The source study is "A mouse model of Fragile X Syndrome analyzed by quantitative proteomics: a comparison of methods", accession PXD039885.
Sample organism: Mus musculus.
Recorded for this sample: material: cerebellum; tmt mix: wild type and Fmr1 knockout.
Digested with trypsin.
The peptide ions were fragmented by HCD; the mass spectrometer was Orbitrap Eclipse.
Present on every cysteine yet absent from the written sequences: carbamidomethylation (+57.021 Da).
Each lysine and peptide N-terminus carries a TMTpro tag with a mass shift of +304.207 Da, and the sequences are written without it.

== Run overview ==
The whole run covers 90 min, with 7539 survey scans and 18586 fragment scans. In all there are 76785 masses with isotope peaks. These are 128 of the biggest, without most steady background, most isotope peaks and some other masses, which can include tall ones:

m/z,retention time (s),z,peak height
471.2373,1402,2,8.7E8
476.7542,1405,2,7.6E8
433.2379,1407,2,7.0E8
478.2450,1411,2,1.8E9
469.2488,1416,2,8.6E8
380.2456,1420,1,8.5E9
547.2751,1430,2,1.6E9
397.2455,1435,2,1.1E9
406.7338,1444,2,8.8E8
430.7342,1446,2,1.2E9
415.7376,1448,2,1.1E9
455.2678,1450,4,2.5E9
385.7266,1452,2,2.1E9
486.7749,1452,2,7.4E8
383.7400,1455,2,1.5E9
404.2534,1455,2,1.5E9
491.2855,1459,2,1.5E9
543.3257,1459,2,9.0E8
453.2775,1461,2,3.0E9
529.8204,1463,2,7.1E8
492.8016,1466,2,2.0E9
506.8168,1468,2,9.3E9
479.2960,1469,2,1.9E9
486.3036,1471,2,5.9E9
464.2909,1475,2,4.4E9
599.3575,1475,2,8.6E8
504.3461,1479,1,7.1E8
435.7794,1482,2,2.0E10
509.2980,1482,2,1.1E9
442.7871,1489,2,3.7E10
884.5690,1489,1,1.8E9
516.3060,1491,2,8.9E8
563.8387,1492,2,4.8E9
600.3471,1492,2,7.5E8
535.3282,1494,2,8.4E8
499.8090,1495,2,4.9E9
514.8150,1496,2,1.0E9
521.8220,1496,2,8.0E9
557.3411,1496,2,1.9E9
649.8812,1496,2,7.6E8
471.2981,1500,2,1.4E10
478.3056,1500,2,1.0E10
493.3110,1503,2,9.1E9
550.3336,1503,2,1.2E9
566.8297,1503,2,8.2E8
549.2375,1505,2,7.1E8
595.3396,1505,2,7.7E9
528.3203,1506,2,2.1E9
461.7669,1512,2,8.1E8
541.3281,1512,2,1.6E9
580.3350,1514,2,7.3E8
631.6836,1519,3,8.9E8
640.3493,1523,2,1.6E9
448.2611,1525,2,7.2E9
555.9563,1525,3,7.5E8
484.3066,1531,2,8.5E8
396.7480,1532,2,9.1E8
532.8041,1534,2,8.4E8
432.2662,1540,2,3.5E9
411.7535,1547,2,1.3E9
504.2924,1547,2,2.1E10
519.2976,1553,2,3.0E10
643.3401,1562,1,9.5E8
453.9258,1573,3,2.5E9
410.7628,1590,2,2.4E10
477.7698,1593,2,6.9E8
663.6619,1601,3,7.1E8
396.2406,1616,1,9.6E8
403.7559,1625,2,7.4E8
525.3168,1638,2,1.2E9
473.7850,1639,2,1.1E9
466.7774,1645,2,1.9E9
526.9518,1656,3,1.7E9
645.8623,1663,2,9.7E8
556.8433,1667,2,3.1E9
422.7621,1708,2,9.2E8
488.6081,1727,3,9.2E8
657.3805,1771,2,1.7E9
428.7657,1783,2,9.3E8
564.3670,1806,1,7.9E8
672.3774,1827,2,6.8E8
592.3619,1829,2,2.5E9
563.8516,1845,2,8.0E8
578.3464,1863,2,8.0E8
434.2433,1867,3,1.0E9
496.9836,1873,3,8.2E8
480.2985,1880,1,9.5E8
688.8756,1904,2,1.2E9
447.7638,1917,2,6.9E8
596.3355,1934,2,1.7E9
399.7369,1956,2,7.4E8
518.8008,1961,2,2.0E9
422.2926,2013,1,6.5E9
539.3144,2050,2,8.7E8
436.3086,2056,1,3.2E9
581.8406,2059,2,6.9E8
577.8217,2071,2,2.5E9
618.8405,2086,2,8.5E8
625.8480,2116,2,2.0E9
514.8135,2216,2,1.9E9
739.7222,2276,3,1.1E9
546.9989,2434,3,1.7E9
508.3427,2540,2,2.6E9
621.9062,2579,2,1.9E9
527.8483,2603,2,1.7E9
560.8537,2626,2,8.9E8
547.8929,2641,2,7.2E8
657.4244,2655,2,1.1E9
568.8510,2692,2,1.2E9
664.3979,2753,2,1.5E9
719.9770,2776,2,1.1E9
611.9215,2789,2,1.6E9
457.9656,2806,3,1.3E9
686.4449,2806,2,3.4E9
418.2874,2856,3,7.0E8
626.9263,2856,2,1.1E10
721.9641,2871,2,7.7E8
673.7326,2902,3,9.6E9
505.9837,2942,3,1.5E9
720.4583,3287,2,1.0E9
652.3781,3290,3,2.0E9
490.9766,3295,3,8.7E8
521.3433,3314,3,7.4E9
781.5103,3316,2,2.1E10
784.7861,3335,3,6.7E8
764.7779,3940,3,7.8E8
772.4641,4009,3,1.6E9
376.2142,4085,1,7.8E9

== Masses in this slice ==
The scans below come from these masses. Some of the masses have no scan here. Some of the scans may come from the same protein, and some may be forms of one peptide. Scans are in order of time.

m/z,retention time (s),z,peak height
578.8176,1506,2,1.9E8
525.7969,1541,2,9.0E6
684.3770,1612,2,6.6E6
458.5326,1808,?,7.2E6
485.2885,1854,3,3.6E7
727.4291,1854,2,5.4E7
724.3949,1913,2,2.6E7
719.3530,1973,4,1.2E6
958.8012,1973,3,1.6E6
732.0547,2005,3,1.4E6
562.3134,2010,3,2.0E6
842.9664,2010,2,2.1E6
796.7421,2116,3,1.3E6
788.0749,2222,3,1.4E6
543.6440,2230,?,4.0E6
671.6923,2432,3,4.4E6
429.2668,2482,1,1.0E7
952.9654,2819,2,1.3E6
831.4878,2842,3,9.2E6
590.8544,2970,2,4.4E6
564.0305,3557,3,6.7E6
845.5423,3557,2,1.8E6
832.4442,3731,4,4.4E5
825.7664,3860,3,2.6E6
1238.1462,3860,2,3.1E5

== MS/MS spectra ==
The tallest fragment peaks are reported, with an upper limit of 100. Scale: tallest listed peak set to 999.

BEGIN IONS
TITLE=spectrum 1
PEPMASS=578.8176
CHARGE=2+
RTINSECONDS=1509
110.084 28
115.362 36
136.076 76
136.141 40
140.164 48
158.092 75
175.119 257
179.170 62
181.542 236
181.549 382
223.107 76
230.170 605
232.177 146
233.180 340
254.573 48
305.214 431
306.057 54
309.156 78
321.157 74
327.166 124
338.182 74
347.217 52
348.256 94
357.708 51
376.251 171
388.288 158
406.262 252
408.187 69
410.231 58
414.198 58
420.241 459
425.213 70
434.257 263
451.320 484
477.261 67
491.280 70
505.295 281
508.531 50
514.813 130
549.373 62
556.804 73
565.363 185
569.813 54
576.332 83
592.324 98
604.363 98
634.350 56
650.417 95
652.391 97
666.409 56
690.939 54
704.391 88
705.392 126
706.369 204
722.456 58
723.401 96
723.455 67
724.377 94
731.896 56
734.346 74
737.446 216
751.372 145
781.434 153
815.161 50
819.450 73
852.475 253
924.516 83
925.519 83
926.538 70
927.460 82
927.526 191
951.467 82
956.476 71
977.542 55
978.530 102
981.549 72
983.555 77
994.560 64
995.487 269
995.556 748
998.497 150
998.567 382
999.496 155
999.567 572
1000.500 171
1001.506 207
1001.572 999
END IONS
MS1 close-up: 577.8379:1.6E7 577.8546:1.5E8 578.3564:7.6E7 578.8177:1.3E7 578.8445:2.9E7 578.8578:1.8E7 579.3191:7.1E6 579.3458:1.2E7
Top hit: TPTQSYR
Posterior probability: 0.55
Identified fragments:
y1: 175.119
y2: 338.182
y3: 425.213
y6: 751.372
b1: 406.262
b3: 604.363
b5: 819.450
y1-NH3: 158.092
y2-NH3: 321.157
y3-NH3: 408.187
y6-NH3: 734.346
precursor-H2O++: 569.813
imm Y: 136.076
whole tag: 305.214

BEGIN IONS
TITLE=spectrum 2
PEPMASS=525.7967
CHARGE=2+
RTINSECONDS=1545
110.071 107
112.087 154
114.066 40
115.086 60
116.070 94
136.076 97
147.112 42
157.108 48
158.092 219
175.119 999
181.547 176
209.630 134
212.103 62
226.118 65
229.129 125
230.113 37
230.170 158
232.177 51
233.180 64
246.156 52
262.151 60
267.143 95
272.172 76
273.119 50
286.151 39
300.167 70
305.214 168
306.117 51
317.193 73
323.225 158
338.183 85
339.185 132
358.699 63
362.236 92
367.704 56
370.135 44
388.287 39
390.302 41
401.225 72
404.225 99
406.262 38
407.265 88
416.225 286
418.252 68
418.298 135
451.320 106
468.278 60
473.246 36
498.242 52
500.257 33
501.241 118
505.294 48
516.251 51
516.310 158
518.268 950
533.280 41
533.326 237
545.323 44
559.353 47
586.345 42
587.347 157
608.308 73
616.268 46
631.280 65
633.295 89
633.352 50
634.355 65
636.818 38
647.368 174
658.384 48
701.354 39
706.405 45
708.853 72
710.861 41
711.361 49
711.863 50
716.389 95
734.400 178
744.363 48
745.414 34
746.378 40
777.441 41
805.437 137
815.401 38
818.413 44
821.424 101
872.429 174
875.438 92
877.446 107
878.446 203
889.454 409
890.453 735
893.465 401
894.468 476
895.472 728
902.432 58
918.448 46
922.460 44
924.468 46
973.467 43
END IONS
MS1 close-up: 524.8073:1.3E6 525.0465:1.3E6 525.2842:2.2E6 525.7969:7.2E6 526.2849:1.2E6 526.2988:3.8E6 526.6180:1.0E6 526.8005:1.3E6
Top hit: LDNSAAR
Posterior probability: 0.99
Identified fragments:
y1: 175.119
y2: 246.156
y3: 317.193
y4: 404.225
y5: 518.268
y6: 633.295
b1: 418.298
b2: 533.326
b3: 647.368
b4: 734.400
b5: 805.437
y1-H2O: 157.108
y1-NH3: 158.092
y2-NH3: 229.129
y3-NH3: 300.167
y5-H2O: 500.257
y5-NH3: 501.241
y6-NH3: 616.268
b4-H2O: 716.389
a1: 390.302
a4: 706.405
a5: 777.441
SAA-H2O internal: 212.103
SAA internal: 230.113
NSA internal: 273.119
imm R-NH3: 112.087
whole tag: 305.214

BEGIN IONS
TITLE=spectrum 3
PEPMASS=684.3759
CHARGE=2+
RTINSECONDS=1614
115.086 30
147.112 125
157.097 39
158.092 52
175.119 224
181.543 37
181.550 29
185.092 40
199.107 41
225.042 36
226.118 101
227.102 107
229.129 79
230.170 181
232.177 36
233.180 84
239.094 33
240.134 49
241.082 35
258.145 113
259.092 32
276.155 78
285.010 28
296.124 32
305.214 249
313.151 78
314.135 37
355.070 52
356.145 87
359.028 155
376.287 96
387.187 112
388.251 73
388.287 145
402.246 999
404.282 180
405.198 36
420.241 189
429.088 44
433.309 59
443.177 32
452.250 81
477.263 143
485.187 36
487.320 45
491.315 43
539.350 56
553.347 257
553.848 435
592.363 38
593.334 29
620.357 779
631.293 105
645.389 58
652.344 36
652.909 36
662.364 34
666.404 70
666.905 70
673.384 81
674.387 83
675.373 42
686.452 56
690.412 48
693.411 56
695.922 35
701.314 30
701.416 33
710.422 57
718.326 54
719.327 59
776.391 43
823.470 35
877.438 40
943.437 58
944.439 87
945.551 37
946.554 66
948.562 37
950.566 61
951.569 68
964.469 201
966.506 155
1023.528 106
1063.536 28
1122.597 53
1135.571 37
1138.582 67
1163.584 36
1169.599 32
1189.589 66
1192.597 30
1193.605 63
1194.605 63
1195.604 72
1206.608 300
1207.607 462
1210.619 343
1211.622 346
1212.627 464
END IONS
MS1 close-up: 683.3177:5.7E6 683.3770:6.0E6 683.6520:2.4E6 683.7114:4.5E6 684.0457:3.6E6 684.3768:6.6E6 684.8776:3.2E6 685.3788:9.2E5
Top hit: VSTTTGDGVAR
Posterior probability: 0.99
Identified fragments:
y1: 175.119
y4: 402.246
y8: 776.391
y9: 877.438
y10: 964.469
b1: 404.282
b2: 491.315
b3: 592.363
b4: 693.411
b7: 966.506
b8: 1023.528
b9: 1122.597
y1-NH3: 158.092
y2-NH3: 229.129
a1: 376.287
precursor-H2O++: 675.373
whole tag: 305.214

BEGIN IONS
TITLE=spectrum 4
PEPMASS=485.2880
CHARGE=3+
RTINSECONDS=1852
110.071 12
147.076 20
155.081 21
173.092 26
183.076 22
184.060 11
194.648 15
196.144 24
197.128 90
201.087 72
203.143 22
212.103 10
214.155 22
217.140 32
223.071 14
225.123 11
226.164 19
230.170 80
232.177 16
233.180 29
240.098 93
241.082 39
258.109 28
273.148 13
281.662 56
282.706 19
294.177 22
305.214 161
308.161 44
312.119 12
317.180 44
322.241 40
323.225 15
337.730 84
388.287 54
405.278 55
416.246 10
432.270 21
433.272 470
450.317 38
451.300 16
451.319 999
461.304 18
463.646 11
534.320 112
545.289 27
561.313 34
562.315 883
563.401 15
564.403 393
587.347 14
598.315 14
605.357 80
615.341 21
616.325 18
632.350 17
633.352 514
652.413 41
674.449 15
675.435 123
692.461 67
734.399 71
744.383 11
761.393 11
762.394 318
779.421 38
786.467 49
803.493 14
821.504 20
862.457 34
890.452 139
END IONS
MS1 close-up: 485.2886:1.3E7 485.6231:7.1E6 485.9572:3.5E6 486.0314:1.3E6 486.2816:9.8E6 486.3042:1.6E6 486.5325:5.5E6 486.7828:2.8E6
Top hit: QEAEQLK
Posterior probability: 0.99
Identified fragments:
y1: 451.319
y1++: 226.164
y2: 564.403
y2++: 282.706
y3: 692.461
y4: 821.504
b1: 433.272
b2: 562.315
b3: 633.352
b4: 762.394
b5: 890.452
y3-H2O: 674.449
y3-NH3: 675.435
y4-H2O: 803.493
b2-NH3: 545.289
b3-H2O: 615.341
b3-NH3: 616.325
b4-H2O: 744.383
a1: 405.278
a2: 534.320
a3: 605.357
a4: 734.399
a5: 862.457
EA-CO internal: 173.092
EA-H2O internal: 183.076
EA internal: 201.087
EQ-H2O internal: 240.098
EQ internal: 258.109
whole tag: 305.214

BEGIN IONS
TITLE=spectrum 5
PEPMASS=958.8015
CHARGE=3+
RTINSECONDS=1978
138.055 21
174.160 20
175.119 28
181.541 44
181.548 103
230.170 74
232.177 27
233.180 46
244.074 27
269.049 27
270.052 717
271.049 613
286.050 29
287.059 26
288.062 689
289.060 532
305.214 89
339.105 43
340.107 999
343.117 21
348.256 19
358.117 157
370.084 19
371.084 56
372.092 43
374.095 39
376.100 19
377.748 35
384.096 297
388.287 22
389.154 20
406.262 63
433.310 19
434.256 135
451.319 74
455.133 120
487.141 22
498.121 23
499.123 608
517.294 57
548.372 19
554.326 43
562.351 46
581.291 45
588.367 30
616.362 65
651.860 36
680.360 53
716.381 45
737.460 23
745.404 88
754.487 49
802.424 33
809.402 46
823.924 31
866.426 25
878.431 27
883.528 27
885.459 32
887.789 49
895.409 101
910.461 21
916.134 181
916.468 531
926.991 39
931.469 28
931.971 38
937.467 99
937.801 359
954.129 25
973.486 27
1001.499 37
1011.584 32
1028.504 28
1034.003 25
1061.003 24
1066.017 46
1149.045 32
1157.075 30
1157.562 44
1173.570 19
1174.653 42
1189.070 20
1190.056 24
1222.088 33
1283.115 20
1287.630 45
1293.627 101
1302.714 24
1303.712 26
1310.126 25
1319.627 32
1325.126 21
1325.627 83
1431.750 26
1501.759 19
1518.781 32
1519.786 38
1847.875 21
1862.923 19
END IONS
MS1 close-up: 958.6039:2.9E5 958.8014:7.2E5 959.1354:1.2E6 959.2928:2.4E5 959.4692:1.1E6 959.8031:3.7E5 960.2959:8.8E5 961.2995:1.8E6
Top hit: EM(ox)VEGM(ox)GGTQSEQYQEFRK
Posterior probability: 0.90
Identified fragments:
y1: 451.319
y3: 754.487
y3++: 377.748
y4: 883.528
y5: 1011.584
y6: 1174.653
y7: 1302.714
y7++: 651.860
y8: 1431.750
y8++: 716.381
y9: 1518.781
y10++: 823.924
y13++: 931.469
b1: 434.256
b2: 581.291
b3: 680.360
b4: 809.402
b5: 866.426
y1-H2O: 433.310
y3-NH3: 737.460
y9-NH3: 1501.759
b2-CH4SO: 517.294
b3-CH4SO: 616.362
b4-CH4SO: 745.404
b5-CH4SO: 802.424
a1: 406.262
precursor-CH4SO+++: 937.467
whole tag: 305.214
y13++ M+1: 931.971
y7 M+1: 1303.712
y9 M+1: 1519.786

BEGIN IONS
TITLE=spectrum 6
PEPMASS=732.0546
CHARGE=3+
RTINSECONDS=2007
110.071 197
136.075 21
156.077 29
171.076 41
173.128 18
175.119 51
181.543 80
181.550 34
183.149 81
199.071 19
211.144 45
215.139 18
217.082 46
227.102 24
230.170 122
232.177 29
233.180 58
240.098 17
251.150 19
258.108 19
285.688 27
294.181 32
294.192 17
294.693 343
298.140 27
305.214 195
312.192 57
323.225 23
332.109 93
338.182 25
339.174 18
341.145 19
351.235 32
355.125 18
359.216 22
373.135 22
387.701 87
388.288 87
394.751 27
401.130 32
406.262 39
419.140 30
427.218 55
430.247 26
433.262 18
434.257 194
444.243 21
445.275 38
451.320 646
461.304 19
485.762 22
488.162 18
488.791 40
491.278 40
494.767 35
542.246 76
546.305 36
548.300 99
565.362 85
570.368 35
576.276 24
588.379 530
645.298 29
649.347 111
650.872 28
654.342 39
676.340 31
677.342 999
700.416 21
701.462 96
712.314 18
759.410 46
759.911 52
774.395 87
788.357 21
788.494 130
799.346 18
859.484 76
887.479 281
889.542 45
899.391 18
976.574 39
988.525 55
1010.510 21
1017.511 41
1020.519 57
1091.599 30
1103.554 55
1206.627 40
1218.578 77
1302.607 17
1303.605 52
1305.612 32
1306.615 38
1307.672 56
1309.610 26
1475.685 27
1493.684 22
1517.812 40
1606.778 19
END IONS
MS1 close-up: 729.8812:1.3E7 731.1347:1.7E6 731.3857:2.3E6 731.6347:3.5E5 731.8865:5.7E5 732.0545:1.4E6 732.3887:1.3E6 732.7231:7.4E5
Top hit: EGGEPITDDSTSLHK
Posterior probability: 0.99
Identified fragments:
y1: 451.320
y2: 588.379
y2++: 294.693
y3: 701.462
y3++: 351.235
y4: 788.494
y4++: 394.751
y5: 889.542
y5++: 445.275
y6: 976.574
y6++: 488.791
y7: 1091.599
y7++: 546.305
y8: 1206.627
y9: 1307.672
y9++: 654.342
y11: 1517.812
y11++: 759.410
b1: 434.257
b2: 491.278
b3: 548.300
b4: 677.342
b5: 774.395
b6: 887.479
b7: 988.525
b8: 1103.554
b9: 1218.578
b10: 1305.612
b12: 1493.684
b13: 1606.778
y2-H2O: 570.368
b12-H2O: 1475.685
a1: 406.262
a4: 649.347
a6: 859.484
PI-CO internal: 183.149
TD-H2O internal: 199.071
PI internal: 211.144
IT internal: 215.139
TD internal: 217.082
EP internal: 227.102
LH internal: 251.150
PIT-H2O internal: 294.181
PIT internal: 312.192
TDD internal: 332.109
SLH internal: 338.182
GGEP internal: 341.145
TDDS internal: 419.140
PITD internal: 427.218
PITDD internal: 542.246
imm H: 110.071
whole tag: 305.214
y11++ M+1: 759.911
b10 M+1: 1306.615

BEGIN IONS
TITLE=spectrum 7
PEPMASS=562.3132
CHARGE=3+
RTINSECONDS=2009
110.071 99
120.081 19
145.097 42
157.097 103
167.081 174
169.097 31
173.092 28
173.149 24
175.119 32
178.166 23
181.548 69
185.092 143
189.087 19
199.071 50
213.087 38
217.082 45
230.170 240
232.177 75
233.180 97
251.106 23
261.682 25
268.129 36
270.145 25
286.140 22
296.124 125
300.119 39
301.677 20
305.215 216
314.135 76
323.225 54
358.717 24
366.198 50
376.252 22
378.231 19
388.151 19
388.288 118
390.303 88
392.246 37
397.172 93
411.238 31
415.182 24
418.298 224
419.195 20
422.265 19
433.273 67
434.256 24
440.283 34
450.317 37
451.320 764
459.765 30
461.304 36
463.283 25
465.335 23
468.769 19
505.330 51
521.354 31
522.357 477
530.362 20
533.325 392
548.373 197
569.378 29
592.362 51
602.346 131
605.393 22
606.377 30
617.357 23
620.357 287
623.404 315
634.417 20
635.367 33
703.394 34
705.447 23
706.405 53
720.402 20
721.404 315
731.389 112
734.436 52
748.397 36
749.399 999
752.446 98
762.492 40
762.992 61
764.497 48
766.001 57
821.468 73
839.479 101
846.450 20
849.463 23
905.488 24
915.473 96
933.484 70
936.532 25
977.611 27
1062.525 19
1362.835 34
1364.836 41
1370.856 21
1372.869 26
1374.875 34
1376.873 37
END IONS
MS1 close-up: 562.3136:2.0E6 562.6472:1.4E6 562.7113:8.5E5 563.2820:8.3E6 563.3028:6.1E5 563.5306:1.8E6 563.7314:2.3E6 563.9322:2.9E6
Top hit: LDSEPSETAK
Posterior probability: 0.99
Identified fragments:
y1: 451.320
y2: 522.357
y2++: 261.682
y3: 623.404
y4: 752.446
y5: 839.479
y6: 936.532
y6++: 468.769
b1: 418.298
b2: 533.325
b3: 620.357
b4: 749.399
b5: 846.450
b6: 933.484
b7: 1062.525
y3-H2O: 605.393
y3-NH3: 606.377
y4-H2O: 734.436
y5-H2O: 821.468
y5-H2O++: 411.238
y6-H2O++: 459.765
b3-H2O: 602.346
b4-H2O: 731.389
b6-H2O: 915.473
a1: 390.303
a2: 505.330
a3: 592.362
a4: 721.404
a6: 905.488
TA-CO internal: 145.097
PS-CO internal: 157.097
PS-H2O internal: 167.081
TA internal: 173.092
PS internal: 185.092
SE-CO internal: 189.087
SE-H2O internal: 199.071
SE internal: 217.082
SEP-H2O internal: 296.124
SEP internal: 314.135
PSET internal: 415.182
whole tag: 305.215

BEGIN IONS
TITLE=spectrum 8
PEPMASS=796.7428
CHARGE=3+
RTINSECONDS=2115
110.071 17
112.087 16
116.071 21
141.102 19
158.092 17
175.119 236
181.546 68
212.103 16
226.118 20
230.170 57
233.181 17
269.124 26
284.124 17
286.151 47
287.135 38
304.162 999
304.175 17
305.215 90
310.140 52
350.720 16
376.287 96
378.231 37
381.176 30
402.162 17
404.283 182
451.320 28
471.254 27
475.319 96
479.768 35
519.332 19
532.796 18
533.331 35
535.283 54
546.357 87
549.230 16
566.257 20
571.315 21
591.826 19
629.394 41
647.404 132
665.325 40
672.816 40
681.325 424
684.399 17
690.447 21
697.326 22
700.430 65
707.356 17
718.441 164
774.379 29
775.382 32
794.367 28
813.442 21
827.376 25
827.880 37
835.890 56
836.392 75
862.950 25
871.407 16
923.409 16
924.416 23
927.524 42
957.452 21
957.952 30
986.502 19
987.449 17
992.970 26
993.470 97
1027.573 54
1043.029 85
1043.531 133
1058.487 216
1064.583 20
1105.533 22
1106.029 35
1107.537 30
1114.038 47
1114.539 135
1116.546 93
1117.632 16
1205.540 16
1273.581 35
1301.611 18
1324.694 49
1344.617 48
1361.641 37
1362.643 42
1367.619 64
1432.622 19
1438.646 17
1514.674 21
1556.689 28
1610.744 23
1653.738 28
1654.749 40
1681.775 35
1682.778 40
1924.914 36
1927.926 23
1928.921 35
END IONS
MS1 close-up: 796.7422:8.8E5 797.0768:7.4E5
Top hit: VAATAPPDAPNREEVFDER
Posterior probability: 0.99
Identified fragments:
y1: 175.119
y2: 304.162
y4: 566.257
y5: 665.325
y6: 794.367
y7: 923.409
y11: 1361.641
y11++: 681.325
y14++: 835.890
y15++: 871.407
y17++: 957.452
y18++: 992.970
b1: 404.283
b2: 475.319
b3: 546.357
b4: 647.404
b5: 718.441
b8: 1027.573
b17++: 1043.029
y1-NH3: 158.092
y2-H2O: 286.151
y2-NH3: 287.135
y3-NH3: 402.162
y4-NH3: 549.230
y10-NH3: 1273.581
y11-NH3: 1344.617
y11-NH3++: 672.816
y13-NH3: 1556.689
y14-NH3: 1653.738
y14-NH3++: 827.376
b4-H2O: 629.394
b5-H2O: 700.430
a1: 376.287
a5: 690.447
PN internal: 212.103
PDA internal: 284.124
PPD internal: 310.140
APPD internal: 381.176
imm R-NH3: 112.087
whole tag: 305.215
y14-NH3++ M+1: 827.880
y14++ M+1: 836.392
y17++ M+1: 957.952
b17++ M+1: 1043.531
y11 M+1: 1362.643
y14-NH3 M+1: 1654.749

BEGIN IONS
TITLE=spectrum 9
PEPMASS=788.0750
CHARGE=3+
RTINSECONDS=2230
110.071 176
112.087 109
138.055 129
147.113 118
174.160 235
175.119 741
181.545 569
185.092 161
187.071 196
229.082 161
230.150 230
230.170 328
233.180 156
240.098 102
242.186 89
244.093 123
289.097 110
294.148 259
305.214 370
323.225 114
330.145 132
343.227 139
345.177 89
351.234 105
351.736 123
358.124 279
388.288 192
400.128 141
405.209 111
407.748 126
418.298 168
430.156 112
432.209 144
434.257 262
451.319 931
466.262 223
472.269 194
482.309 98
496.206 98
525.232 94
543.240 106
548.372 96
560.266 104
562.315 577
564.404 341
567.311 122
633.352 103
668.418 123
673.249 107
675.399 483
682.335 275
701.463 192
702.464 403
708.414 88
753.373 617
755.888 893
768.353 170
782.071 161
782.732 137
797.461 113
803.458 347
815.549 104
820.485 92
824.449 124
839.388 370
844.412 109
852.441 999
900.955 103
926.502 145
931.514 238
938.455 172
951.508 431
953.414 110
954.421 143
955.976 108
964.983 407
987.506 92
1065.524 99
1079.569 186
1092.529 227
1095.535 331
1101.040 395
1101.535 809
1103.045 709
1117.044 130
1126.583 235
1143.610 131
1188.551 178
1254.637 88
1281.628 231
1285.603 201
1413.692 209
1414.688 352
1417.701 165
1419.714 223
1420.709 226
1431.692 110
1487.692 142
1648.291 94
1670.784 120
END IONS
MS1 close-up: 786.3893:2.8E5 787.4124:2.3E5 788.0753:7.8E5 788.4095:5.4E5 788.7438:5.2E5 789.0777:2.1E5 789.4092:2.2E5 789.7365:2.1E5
Top hit: EQLQQCQAEEEAGLLRR
Posterior probability: 0.99
Identified fragments:
y1: 175.119
y6++: 343.227
y7++: 407.748
y8++: 472.269
y10: 1143.610
y12: 1431.692
y14++: 844.412
y15++: 900.955
y16++: 964.983
b1: 434.257
b2: 562.315
b3: 675.399
b4: 803.458
b5: 931.514
y6-NH3: 668.418
y7-NH3: 797.461
y8-NH3: 926.502
y10-NH3: 1126.583
y11-NH3: 1254.637
y12-H2O: 1413.692
y14-NH3: 1670.784
y16-H2O++: 955.976
precursor-H2O+++: 782.071
imm R-NH3: 112.087
whole tag: 305.214
y12-H2O M+1: 1414.688

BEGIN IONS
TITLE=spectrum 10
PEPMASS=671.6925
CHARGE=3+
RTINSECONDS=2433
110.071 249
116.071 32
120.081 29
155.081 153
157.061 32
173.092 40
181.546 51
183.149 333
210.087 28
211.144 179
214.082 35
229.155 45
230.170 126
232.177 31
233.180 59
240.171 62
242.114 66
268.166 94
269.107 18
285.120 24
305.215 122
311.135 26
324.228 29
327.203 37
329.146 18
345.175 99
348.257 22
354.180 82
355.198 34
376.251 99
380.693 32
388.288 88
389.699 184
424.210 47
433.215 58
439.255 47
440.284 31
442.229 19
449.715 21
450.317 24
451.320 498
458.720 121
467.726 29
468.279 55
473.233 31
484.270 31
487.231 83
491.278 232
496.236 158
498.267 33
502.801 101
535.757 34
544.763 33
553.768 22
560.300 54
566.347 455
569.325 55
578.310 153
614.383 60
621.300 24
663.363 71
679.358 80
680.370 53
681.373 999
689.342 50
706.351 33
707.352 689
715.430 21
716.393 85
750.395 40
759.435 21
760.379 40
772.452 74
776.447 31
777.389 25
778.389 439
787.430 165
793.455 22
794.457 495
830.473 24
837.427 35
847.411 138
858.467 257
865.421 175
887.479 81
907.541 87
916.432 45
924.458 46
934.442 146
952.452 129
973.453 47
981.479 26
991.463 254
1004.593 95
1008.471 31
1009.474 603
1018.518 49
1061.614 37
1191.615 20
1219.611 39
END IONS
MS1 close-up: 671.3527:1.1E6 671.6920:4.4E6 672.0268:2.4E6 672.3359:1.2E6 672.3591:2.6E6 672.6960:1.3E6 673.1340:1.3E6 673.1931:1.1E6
Top hit: ADSEASSGPLLDDK
Posterior probability: 0.99
Identified fragments:
y1: 451.320
y2: 566.347
y3: 681.373
y4: 794.457
y5: 907.541
y6: 1004.593
y6++: 502.801
y7: 1061.614
b1: 376.251
b2: 491.278
b3: 578.310
b4: 707.352
b5: 778.389
b6: 865.421
b7: 952.452
b8: 1009.474
b10: 1219.611
y3-H2O: 663.363
y4-H2O: 776.447
b3-H2O: 560.300
b4-H2O: 689.342
b5-H2O: 760.379
b6-H2O: 847.411
b7-H2O: 934.442
b8-H2O: 991.463
a1: 348.257
a4: 679.358
a5: 750.395
a6: 837.427
a7: 924.458
a8: 981.479
a10: 1191.615
GP internal: 155.081
PL-CO internal: 183.149
PL internal: 211.144
SGP internal: 242.114
GPL internal: 268.166
PLL internal: 324.228
SSGP internal: 329.146
SGPL internal: 355.198
PLLD internal: 439.255
whole tag: 305.215

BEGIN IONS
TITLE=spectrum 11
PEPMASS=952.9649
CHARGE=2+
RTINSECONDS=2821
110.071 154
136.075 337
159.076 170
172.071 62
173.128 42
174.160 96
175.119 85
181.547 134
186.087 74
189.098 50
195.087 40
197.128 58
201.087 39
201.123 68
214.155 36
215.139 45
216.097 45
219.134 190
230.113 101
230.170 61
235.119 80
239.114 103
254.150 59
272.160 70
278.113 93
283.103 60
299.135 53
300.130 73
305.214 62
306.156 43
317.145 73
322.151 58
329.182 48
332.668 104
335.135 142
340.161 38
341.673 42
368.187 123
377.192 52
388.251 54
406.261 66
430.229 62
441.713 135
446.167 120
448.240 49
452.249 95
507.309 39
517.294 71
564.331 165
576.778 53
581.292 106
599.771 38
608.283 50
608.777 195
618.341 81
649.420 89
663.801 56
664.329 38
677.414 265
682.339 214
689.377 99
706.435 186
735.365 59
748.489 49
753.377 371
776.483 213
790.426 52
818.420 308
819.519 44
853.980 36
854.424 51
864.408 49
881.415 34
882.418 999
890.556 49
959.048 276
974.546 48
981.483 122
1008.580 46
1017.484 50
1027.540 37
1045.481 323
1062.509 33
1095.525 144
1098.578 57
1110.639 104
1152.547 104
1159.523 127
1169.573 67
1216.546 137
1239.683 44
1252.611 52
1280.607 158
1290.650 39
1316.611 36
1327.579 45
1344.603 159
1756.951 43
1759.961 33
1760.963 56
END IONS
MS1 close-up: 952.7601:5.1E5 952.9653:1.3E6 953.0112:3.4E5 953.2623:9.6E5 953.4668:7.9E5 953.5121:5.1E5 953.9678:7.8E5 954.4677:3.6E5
Top hit: M(ox)ETAEYNGQITGASL
Posterior probability: 0.99
Identified fragments:
y2: 219.134
y5: 448.240
y7: 689.377
y11: 1152.547
b1: 452.249
b2: 581.292
b3: 682.339
b4: 753.377
b5: 882.418
b6: 1045.481
b7: 1159.523
b8: 1216.546
b9: 1344.603
y2-H2O: 201.123
y3-H2O: 272.160
y4-H2O: 329.182
y5-H2O: 430.229
b2-CH4SO: 517.294
b3-CH4SO: 618.341
b3-H2O: 664.329
b4-H2O: 735.365
b5-CH4SO: 818.420
b5-H2O: 864.408
b6-CH4SO: 981.483
b7-CH4SO: 1095.525
b9-CH4SO: 1280.607
b9-NH3: 1327.579
a5: 854.424
a6: 1017.484
a9: 1316.611
GAS internal: 216.097
TGA internal: 230.113
NGQ internal: 300.130
TGAS internal: 317.145
YNG internal: 335.135
imm Y: 136.075
whole tag: 305.214

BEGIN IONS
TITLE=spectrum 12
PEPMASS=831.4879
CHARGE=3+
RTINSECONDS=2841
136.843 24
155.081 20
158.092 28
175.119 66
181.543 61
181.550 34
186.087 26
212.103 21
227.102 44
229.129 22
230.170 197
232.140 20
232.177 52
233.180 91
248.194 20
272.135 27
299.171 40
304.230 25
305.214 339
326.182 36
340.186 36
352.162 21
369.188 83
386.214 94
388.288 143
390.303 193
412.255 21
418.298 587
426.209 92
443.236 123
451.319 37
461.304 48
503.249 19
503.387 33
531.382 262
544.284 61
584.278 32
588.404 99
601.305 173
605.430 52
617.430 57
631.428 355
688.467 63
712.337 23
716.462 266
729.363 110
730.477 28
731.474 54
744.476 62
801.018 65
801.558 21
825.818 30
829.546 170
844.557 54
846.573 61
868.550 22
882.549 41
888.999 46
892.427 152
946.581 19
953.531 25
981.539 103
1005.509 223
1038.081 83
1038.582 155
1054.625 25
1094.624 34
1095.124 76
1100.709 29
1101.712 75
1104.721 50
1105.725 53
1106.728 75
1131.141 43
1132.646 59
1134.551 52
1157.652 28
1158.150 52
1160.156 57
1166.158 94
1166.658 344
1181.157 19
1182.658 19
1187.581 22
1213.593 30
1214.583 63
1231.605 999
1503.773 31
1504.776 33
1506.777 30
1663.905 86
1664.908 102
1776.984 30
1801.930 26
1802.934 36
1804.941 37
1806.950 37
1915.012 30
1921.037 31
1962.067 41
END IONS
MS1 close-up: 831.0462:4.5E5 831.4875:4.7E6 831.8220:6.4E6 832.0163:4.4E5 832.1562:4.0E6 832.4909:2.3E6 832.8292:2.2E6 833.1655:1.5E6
Top hit: LIGQIKPELYQGTGPGGR
Posterior probability: 0.99
Identified fragments:
y1: 175.119
y2: 232.140
y4: 386.214
y5: 443.236
y6: 544.284
y7: 601.305
y8: 729.363
y9: 892.427
y10: 1005.509
y11: 1134.551
y12: 1231.605
y13: 1663.905
y14: 1776.984
y14++: 888.999
y16: 1962.067
y16++: 981.539
y17++: 1038.081
b1: 418.298
b2: 531.382
b3: 588.404
b4: 716.462
b5: 829.546
b6++: 631.428
b8++: 744.476
b9++: 801.018
b10++: 882.549
b11++: 946.581
y1-NH3: 158.092
y3-NH3: 272.135
y4-NH3: 369.188
y5-NH3: 426.209
y7-NH3: 584.278
y8-NH3: 712.337
y12-H2O: 1213.593
y12-NH3: 1214.583
a1: 390.303
a2: 503.387
a4: 688.467
precursor-NH3+++: 825.818
GP internal: 155.081
GQ internal: 186.087
GPG internal: 212.103
PE internal: 227.102
IGQ internal: 299.171
PEL internal: 340.186
IGQI internal: 412.255
PELY internal: 503.249
GQIK internal: 731.474
whole tag: 305.214
y17++ M+1: 1038.582
y13 M+1: 1664.908

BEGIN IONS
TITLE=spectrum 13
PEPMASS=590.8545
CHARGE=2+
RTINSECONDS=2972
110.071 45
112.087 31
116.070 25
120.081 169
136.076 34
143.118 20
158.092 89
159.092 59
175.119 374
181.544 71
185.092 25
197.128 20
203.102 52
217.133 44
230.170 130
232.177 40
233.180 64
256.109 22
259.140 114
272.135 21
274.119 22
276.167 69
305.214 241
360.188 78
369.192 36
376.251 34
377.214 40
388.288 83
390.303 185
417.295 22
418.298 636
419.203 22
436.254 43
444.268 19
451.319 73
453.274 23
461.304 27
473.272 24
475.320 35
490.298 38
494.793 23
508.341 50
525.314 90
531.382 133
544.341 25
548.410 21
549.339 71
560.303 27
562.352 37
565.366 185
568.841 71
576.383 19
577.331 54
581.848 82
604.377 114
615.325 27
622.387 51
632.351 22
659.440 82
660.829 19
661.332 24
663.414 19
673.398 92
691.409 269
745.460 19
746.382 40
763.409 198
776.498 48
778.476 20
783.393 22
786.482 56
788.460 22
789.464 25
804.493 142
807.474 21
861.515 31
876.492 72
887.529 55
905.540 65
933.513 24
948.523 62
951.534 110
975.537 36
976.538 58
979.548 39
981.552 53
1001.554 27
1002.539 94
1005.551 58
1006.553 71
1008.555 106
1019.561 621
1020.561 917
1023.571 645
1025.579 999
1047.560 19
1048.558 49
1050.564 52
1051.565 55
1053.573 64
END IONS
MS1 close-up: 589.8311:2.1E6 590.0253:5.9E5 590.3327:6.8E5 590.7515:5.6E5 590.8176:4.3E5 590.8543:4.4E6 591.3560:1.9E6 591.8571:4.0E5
Top hit: LWSLTTR
Posterior probability: 0.99
Identified fragments:
y1: 175.119
y2: 276.167
y3: 377.214
y4: 490.298
y5: 577.331
y6: 763.409
b1: 418.298
b2: 604.377
b3: 691.409
b4: 804.493
b5: 905.540
y1-NH3: 158.092
y2-NH3: 259.140
y3-NH3: 360.188
y4-NH3: 473.272
y5-NH3: 560.303
y6-NH3: 746.382
b3-H2O: 673.398
b4-H2O: 786.482
b5-H2O: 887.529
a1: 390.303
a2: 576.383
a3: 663.414
a4: 776.498
precursor-H2O++: 581.848
imm R-NH3: 112.087
imm W: 159.092
whole tag: 305.214

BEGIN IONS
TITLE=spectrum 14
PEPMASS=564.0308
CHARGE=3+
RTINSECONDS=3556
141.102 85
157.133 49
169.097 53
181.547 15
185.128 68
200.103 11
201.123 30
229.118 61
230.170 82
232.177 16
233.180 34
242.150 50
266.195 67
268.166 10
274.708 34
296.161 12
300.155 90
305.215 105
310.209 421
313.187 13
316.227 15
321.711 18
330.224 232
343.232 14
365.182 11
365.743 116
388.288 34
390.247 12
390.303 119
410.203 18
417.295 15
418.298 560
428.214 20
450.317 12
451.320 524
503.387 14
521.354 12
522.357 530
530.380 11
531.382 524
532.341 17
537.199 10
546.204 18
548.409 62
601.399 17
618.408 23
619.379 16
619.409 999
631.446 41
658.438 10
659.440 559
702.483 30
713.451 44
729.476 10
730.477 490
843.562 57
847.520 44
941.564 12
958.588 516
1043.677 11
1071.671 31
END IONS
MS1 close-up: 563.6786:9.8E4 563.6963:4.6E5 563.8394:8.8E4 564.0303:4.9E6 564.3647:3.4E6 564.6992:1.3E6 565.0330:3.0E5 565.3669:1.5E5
Top hit: ILQALDLPAK
Posterior probability: 0.99
Identified fragments:
y1: 451.320
y2: 522.357
y3: 619.409
y3++: 310.209
y5: 847.520
b1: 418.298
b2: 531.382
b3: 659.440
b4: 730.477
b5: 843.562
b6: 958.588
b7: 1071.671
y3-H2O: 601.399
b4-NH3: 713.451
b6-NH3: 941.564
a1: 390.303
a2: 503.387
a3: 631.446
a4: 702.483
a7: 1043.677
PA-CO internal: 141.102
AL-CO internal: 157.133
PA internal: 169.097
AL internal: 185.128
QA internal: 200.103
LD-CO internal: 201.123
LD internal: 229.118
LQ internal: 242.150
ALD internal: 300.155
LQA internal: 313.187
QALD internal: 428.214
whole tag: 305.215

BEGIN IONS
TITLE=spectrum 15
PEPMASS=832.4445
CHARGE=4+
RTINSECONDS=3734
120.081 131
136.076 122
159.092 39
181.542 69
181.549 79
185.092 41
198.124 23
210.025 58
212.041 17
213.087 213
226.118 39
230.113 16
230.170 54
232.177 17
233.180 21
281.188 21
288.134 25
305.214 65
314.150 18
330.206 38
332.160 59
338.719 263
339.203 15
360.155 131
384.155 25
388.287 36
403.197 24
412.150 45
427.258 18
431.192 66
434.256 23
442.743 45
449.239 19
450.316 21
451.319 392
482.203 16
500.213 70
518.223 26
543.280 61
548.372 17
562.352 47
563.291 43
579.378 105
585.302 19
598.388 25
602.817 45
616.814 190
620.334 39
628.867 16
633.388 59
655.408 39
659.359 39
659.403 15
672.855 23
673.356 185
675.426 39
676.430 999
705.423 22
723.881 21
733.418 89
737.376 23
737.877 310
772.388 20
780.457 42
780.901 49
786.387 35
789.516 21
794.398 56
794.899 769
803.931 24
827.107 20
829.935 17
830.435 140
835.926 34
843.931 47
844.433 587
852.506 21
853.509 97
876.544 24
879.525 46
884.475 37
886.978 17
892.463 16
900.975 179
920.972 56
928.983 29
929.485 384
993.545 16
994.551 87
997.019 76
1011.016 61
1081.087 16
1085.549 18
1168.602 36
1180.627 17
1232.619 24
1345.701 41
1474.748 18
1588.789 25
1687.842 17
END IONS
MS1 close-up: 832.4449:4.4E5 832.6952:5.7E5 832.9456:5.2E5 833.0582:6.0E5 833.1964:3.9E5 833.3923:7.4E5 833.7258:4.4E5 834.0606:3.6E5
Top hit: unknown

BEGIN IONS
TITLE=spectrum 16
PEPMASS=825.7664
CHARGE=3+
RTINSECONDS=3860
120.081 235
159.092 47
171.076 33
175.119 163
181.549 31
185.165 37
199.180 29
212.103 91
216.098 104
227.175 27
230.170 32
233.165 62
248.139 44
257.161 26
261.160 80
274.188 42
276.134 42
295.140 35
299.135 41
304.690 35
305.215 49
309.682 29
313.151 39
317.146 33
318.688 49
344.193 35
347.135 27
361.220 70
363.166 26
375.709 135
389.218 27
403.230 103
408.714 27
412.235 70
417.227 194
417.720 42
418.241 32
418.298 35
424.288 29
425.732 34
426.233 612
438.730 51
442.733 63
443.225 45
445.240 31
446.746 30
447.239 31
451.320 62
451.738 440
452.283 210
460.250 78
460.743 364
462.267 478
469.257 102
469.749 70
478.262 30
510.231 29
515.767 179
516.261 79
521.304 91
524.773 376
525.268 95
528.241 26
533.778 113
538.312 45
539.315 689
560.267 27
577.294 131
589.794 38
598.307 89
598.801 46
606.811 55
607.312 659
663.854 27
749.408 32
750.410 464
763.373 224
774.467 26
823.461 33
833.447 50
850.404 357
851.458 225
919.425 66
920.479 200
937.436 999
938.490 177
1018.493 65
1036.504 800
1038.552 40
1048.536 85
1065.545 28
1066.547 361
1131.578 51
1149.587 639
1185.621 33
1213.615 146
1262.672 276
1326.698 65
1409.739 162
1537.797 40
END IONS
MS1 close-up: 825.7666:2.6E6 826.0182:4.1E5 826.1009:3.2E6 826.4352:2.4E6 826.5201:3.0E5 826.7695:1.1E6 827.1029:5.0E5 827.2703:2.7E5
Top hit: FSPNTSQFLLVSSWDTSVR
Posterior probability: 0.99
Identified fragments:
y1: 175.119
y2: 274.188
y3: 361.220
y4: 462.267
y5: 577.294
y6: 763.373
y7: 850.404
y8: 937.436
y9: 1036.504
y10: 1149.587
y11: 1262.672
y12: 1409.739
y13: 1537.797
b1: 452.283
b2: 539.315
b4: 750.410
b5: 851.458
b6: 938.490
b7: 1066.547
b8: 1213.615
b9: 1326.698
y2-NH3: 257.161
y3-NH3: 344.193
y4-NH3: 445.240
y5-NH3: 560.267
y8-H2O: 919.425
y9-H2O: 1018.493
y10-H2O: 1131.578
b2-H2O: 521.304
b5-H2O: 833.447
b7-H2O: 1048.536
a1: 424.288
a5: 823.461
a7: 1038.552
a8: 1185.621
LL-CO internal: 199.180
PN internal: 212.103
NT internal: 216.098
LL internal: 227.175
FL-CO internal: 233.165
QF-CO internal: 248.139
FL internal: 261.160
QF internal: 276.134
PNT-H2O internal: 295.140
SPN internal: 299.135
PNT internal: 313.151
TSQ internal: 317.146
SQF internal: 363.166
QFL internal: 389.218
PNTSQ internal: 528.241
imm F: 120.081
imm W: 159.092
whole tag: 305.215

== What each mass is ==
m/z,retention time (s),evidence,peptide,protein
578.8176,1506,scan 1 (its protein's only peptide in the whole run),TPTQSYR (uncertain),"Fam162a, if the peptide is right (rests on one peptide)"
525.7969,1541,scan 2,LDNSAAR,Cracd
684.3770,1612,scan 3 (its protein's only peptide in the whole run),VSTTTGDGVAR,Dennd1a (rests on one peptide)
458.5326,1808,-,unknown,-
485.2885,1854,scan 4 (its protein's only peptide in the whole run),QEAEQLK,Gnb3 (or a close relative) (rests on one peptide)
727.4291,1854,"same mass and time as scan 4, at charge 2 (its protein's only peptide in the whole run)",QEAEQLK,Gnb3 (or a close relative) (rests on one peptide)
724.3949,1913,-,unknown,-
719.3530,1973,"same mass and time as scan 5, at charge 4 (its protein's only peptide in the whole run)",EM(ox)VEGM(ox)GGTQSEQYQEFRK,Pik3c3 (rests on one peptide)
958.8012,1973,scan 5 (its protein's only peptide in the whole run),EM(ox)VEGM(ox)GGTQSEQYQEFRK,Pik3c3 (rests on one peptide)
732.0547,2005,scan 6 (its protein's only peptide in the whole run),EGGEPITDDSTSLHK,Fyco1 (rests on one peptide)
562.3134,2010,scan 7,LDSEPSETAK,Cracd
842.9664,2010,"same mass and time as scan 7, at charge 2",LDSEPSETAK,Cracd
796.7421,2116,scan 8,VAATAPPDAPNREEVFDER,Vcl
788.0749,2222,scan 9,EQLQQCQAEEEAGLLRR,Taok2 (or a close relative)
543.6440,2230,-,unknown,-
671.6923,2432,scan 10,ADSEASSGPLLDDK,Srgap3
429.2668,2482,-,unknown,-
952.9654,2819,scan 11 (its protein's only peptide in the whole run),M(ox)ETAEYNGQITGASL,Nr2c2 (rests on one peptide)
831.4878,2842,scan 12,LIGQIKPELYQGTGPGGR,Syt3
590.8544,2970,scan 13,LWSLTTR,Lars2
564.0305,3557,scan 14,ILQALDLPAK,Syt3
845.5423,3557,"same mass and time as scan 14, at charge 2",ILQALDLPAK,Syt3
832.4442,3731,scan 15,unknown,-
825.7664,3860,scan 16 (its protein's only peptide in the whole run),FSPNTSQFLLVSSWDTSVR,Bub3 (rests on one peptide)
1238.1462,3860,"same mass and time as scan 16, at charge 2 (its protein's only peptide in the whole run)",FSPNTSQFLLVSSWDTSVR,Bub3 (rests on one peptide)

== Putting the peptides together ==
- Scans 2 and 7: 2 peptides of Capping protein-inhibiting regulator of actin dynamics (Cracd, Q5PR69). These scans cover residues 152-158 and 1058-1067 of its 1291 residues.
- Scans 12 and 14: 2 peptides of Synaptotagmin-3 (Syt3, O35681). These scans cover residues 268-285 and 317-326 of its 587 residues.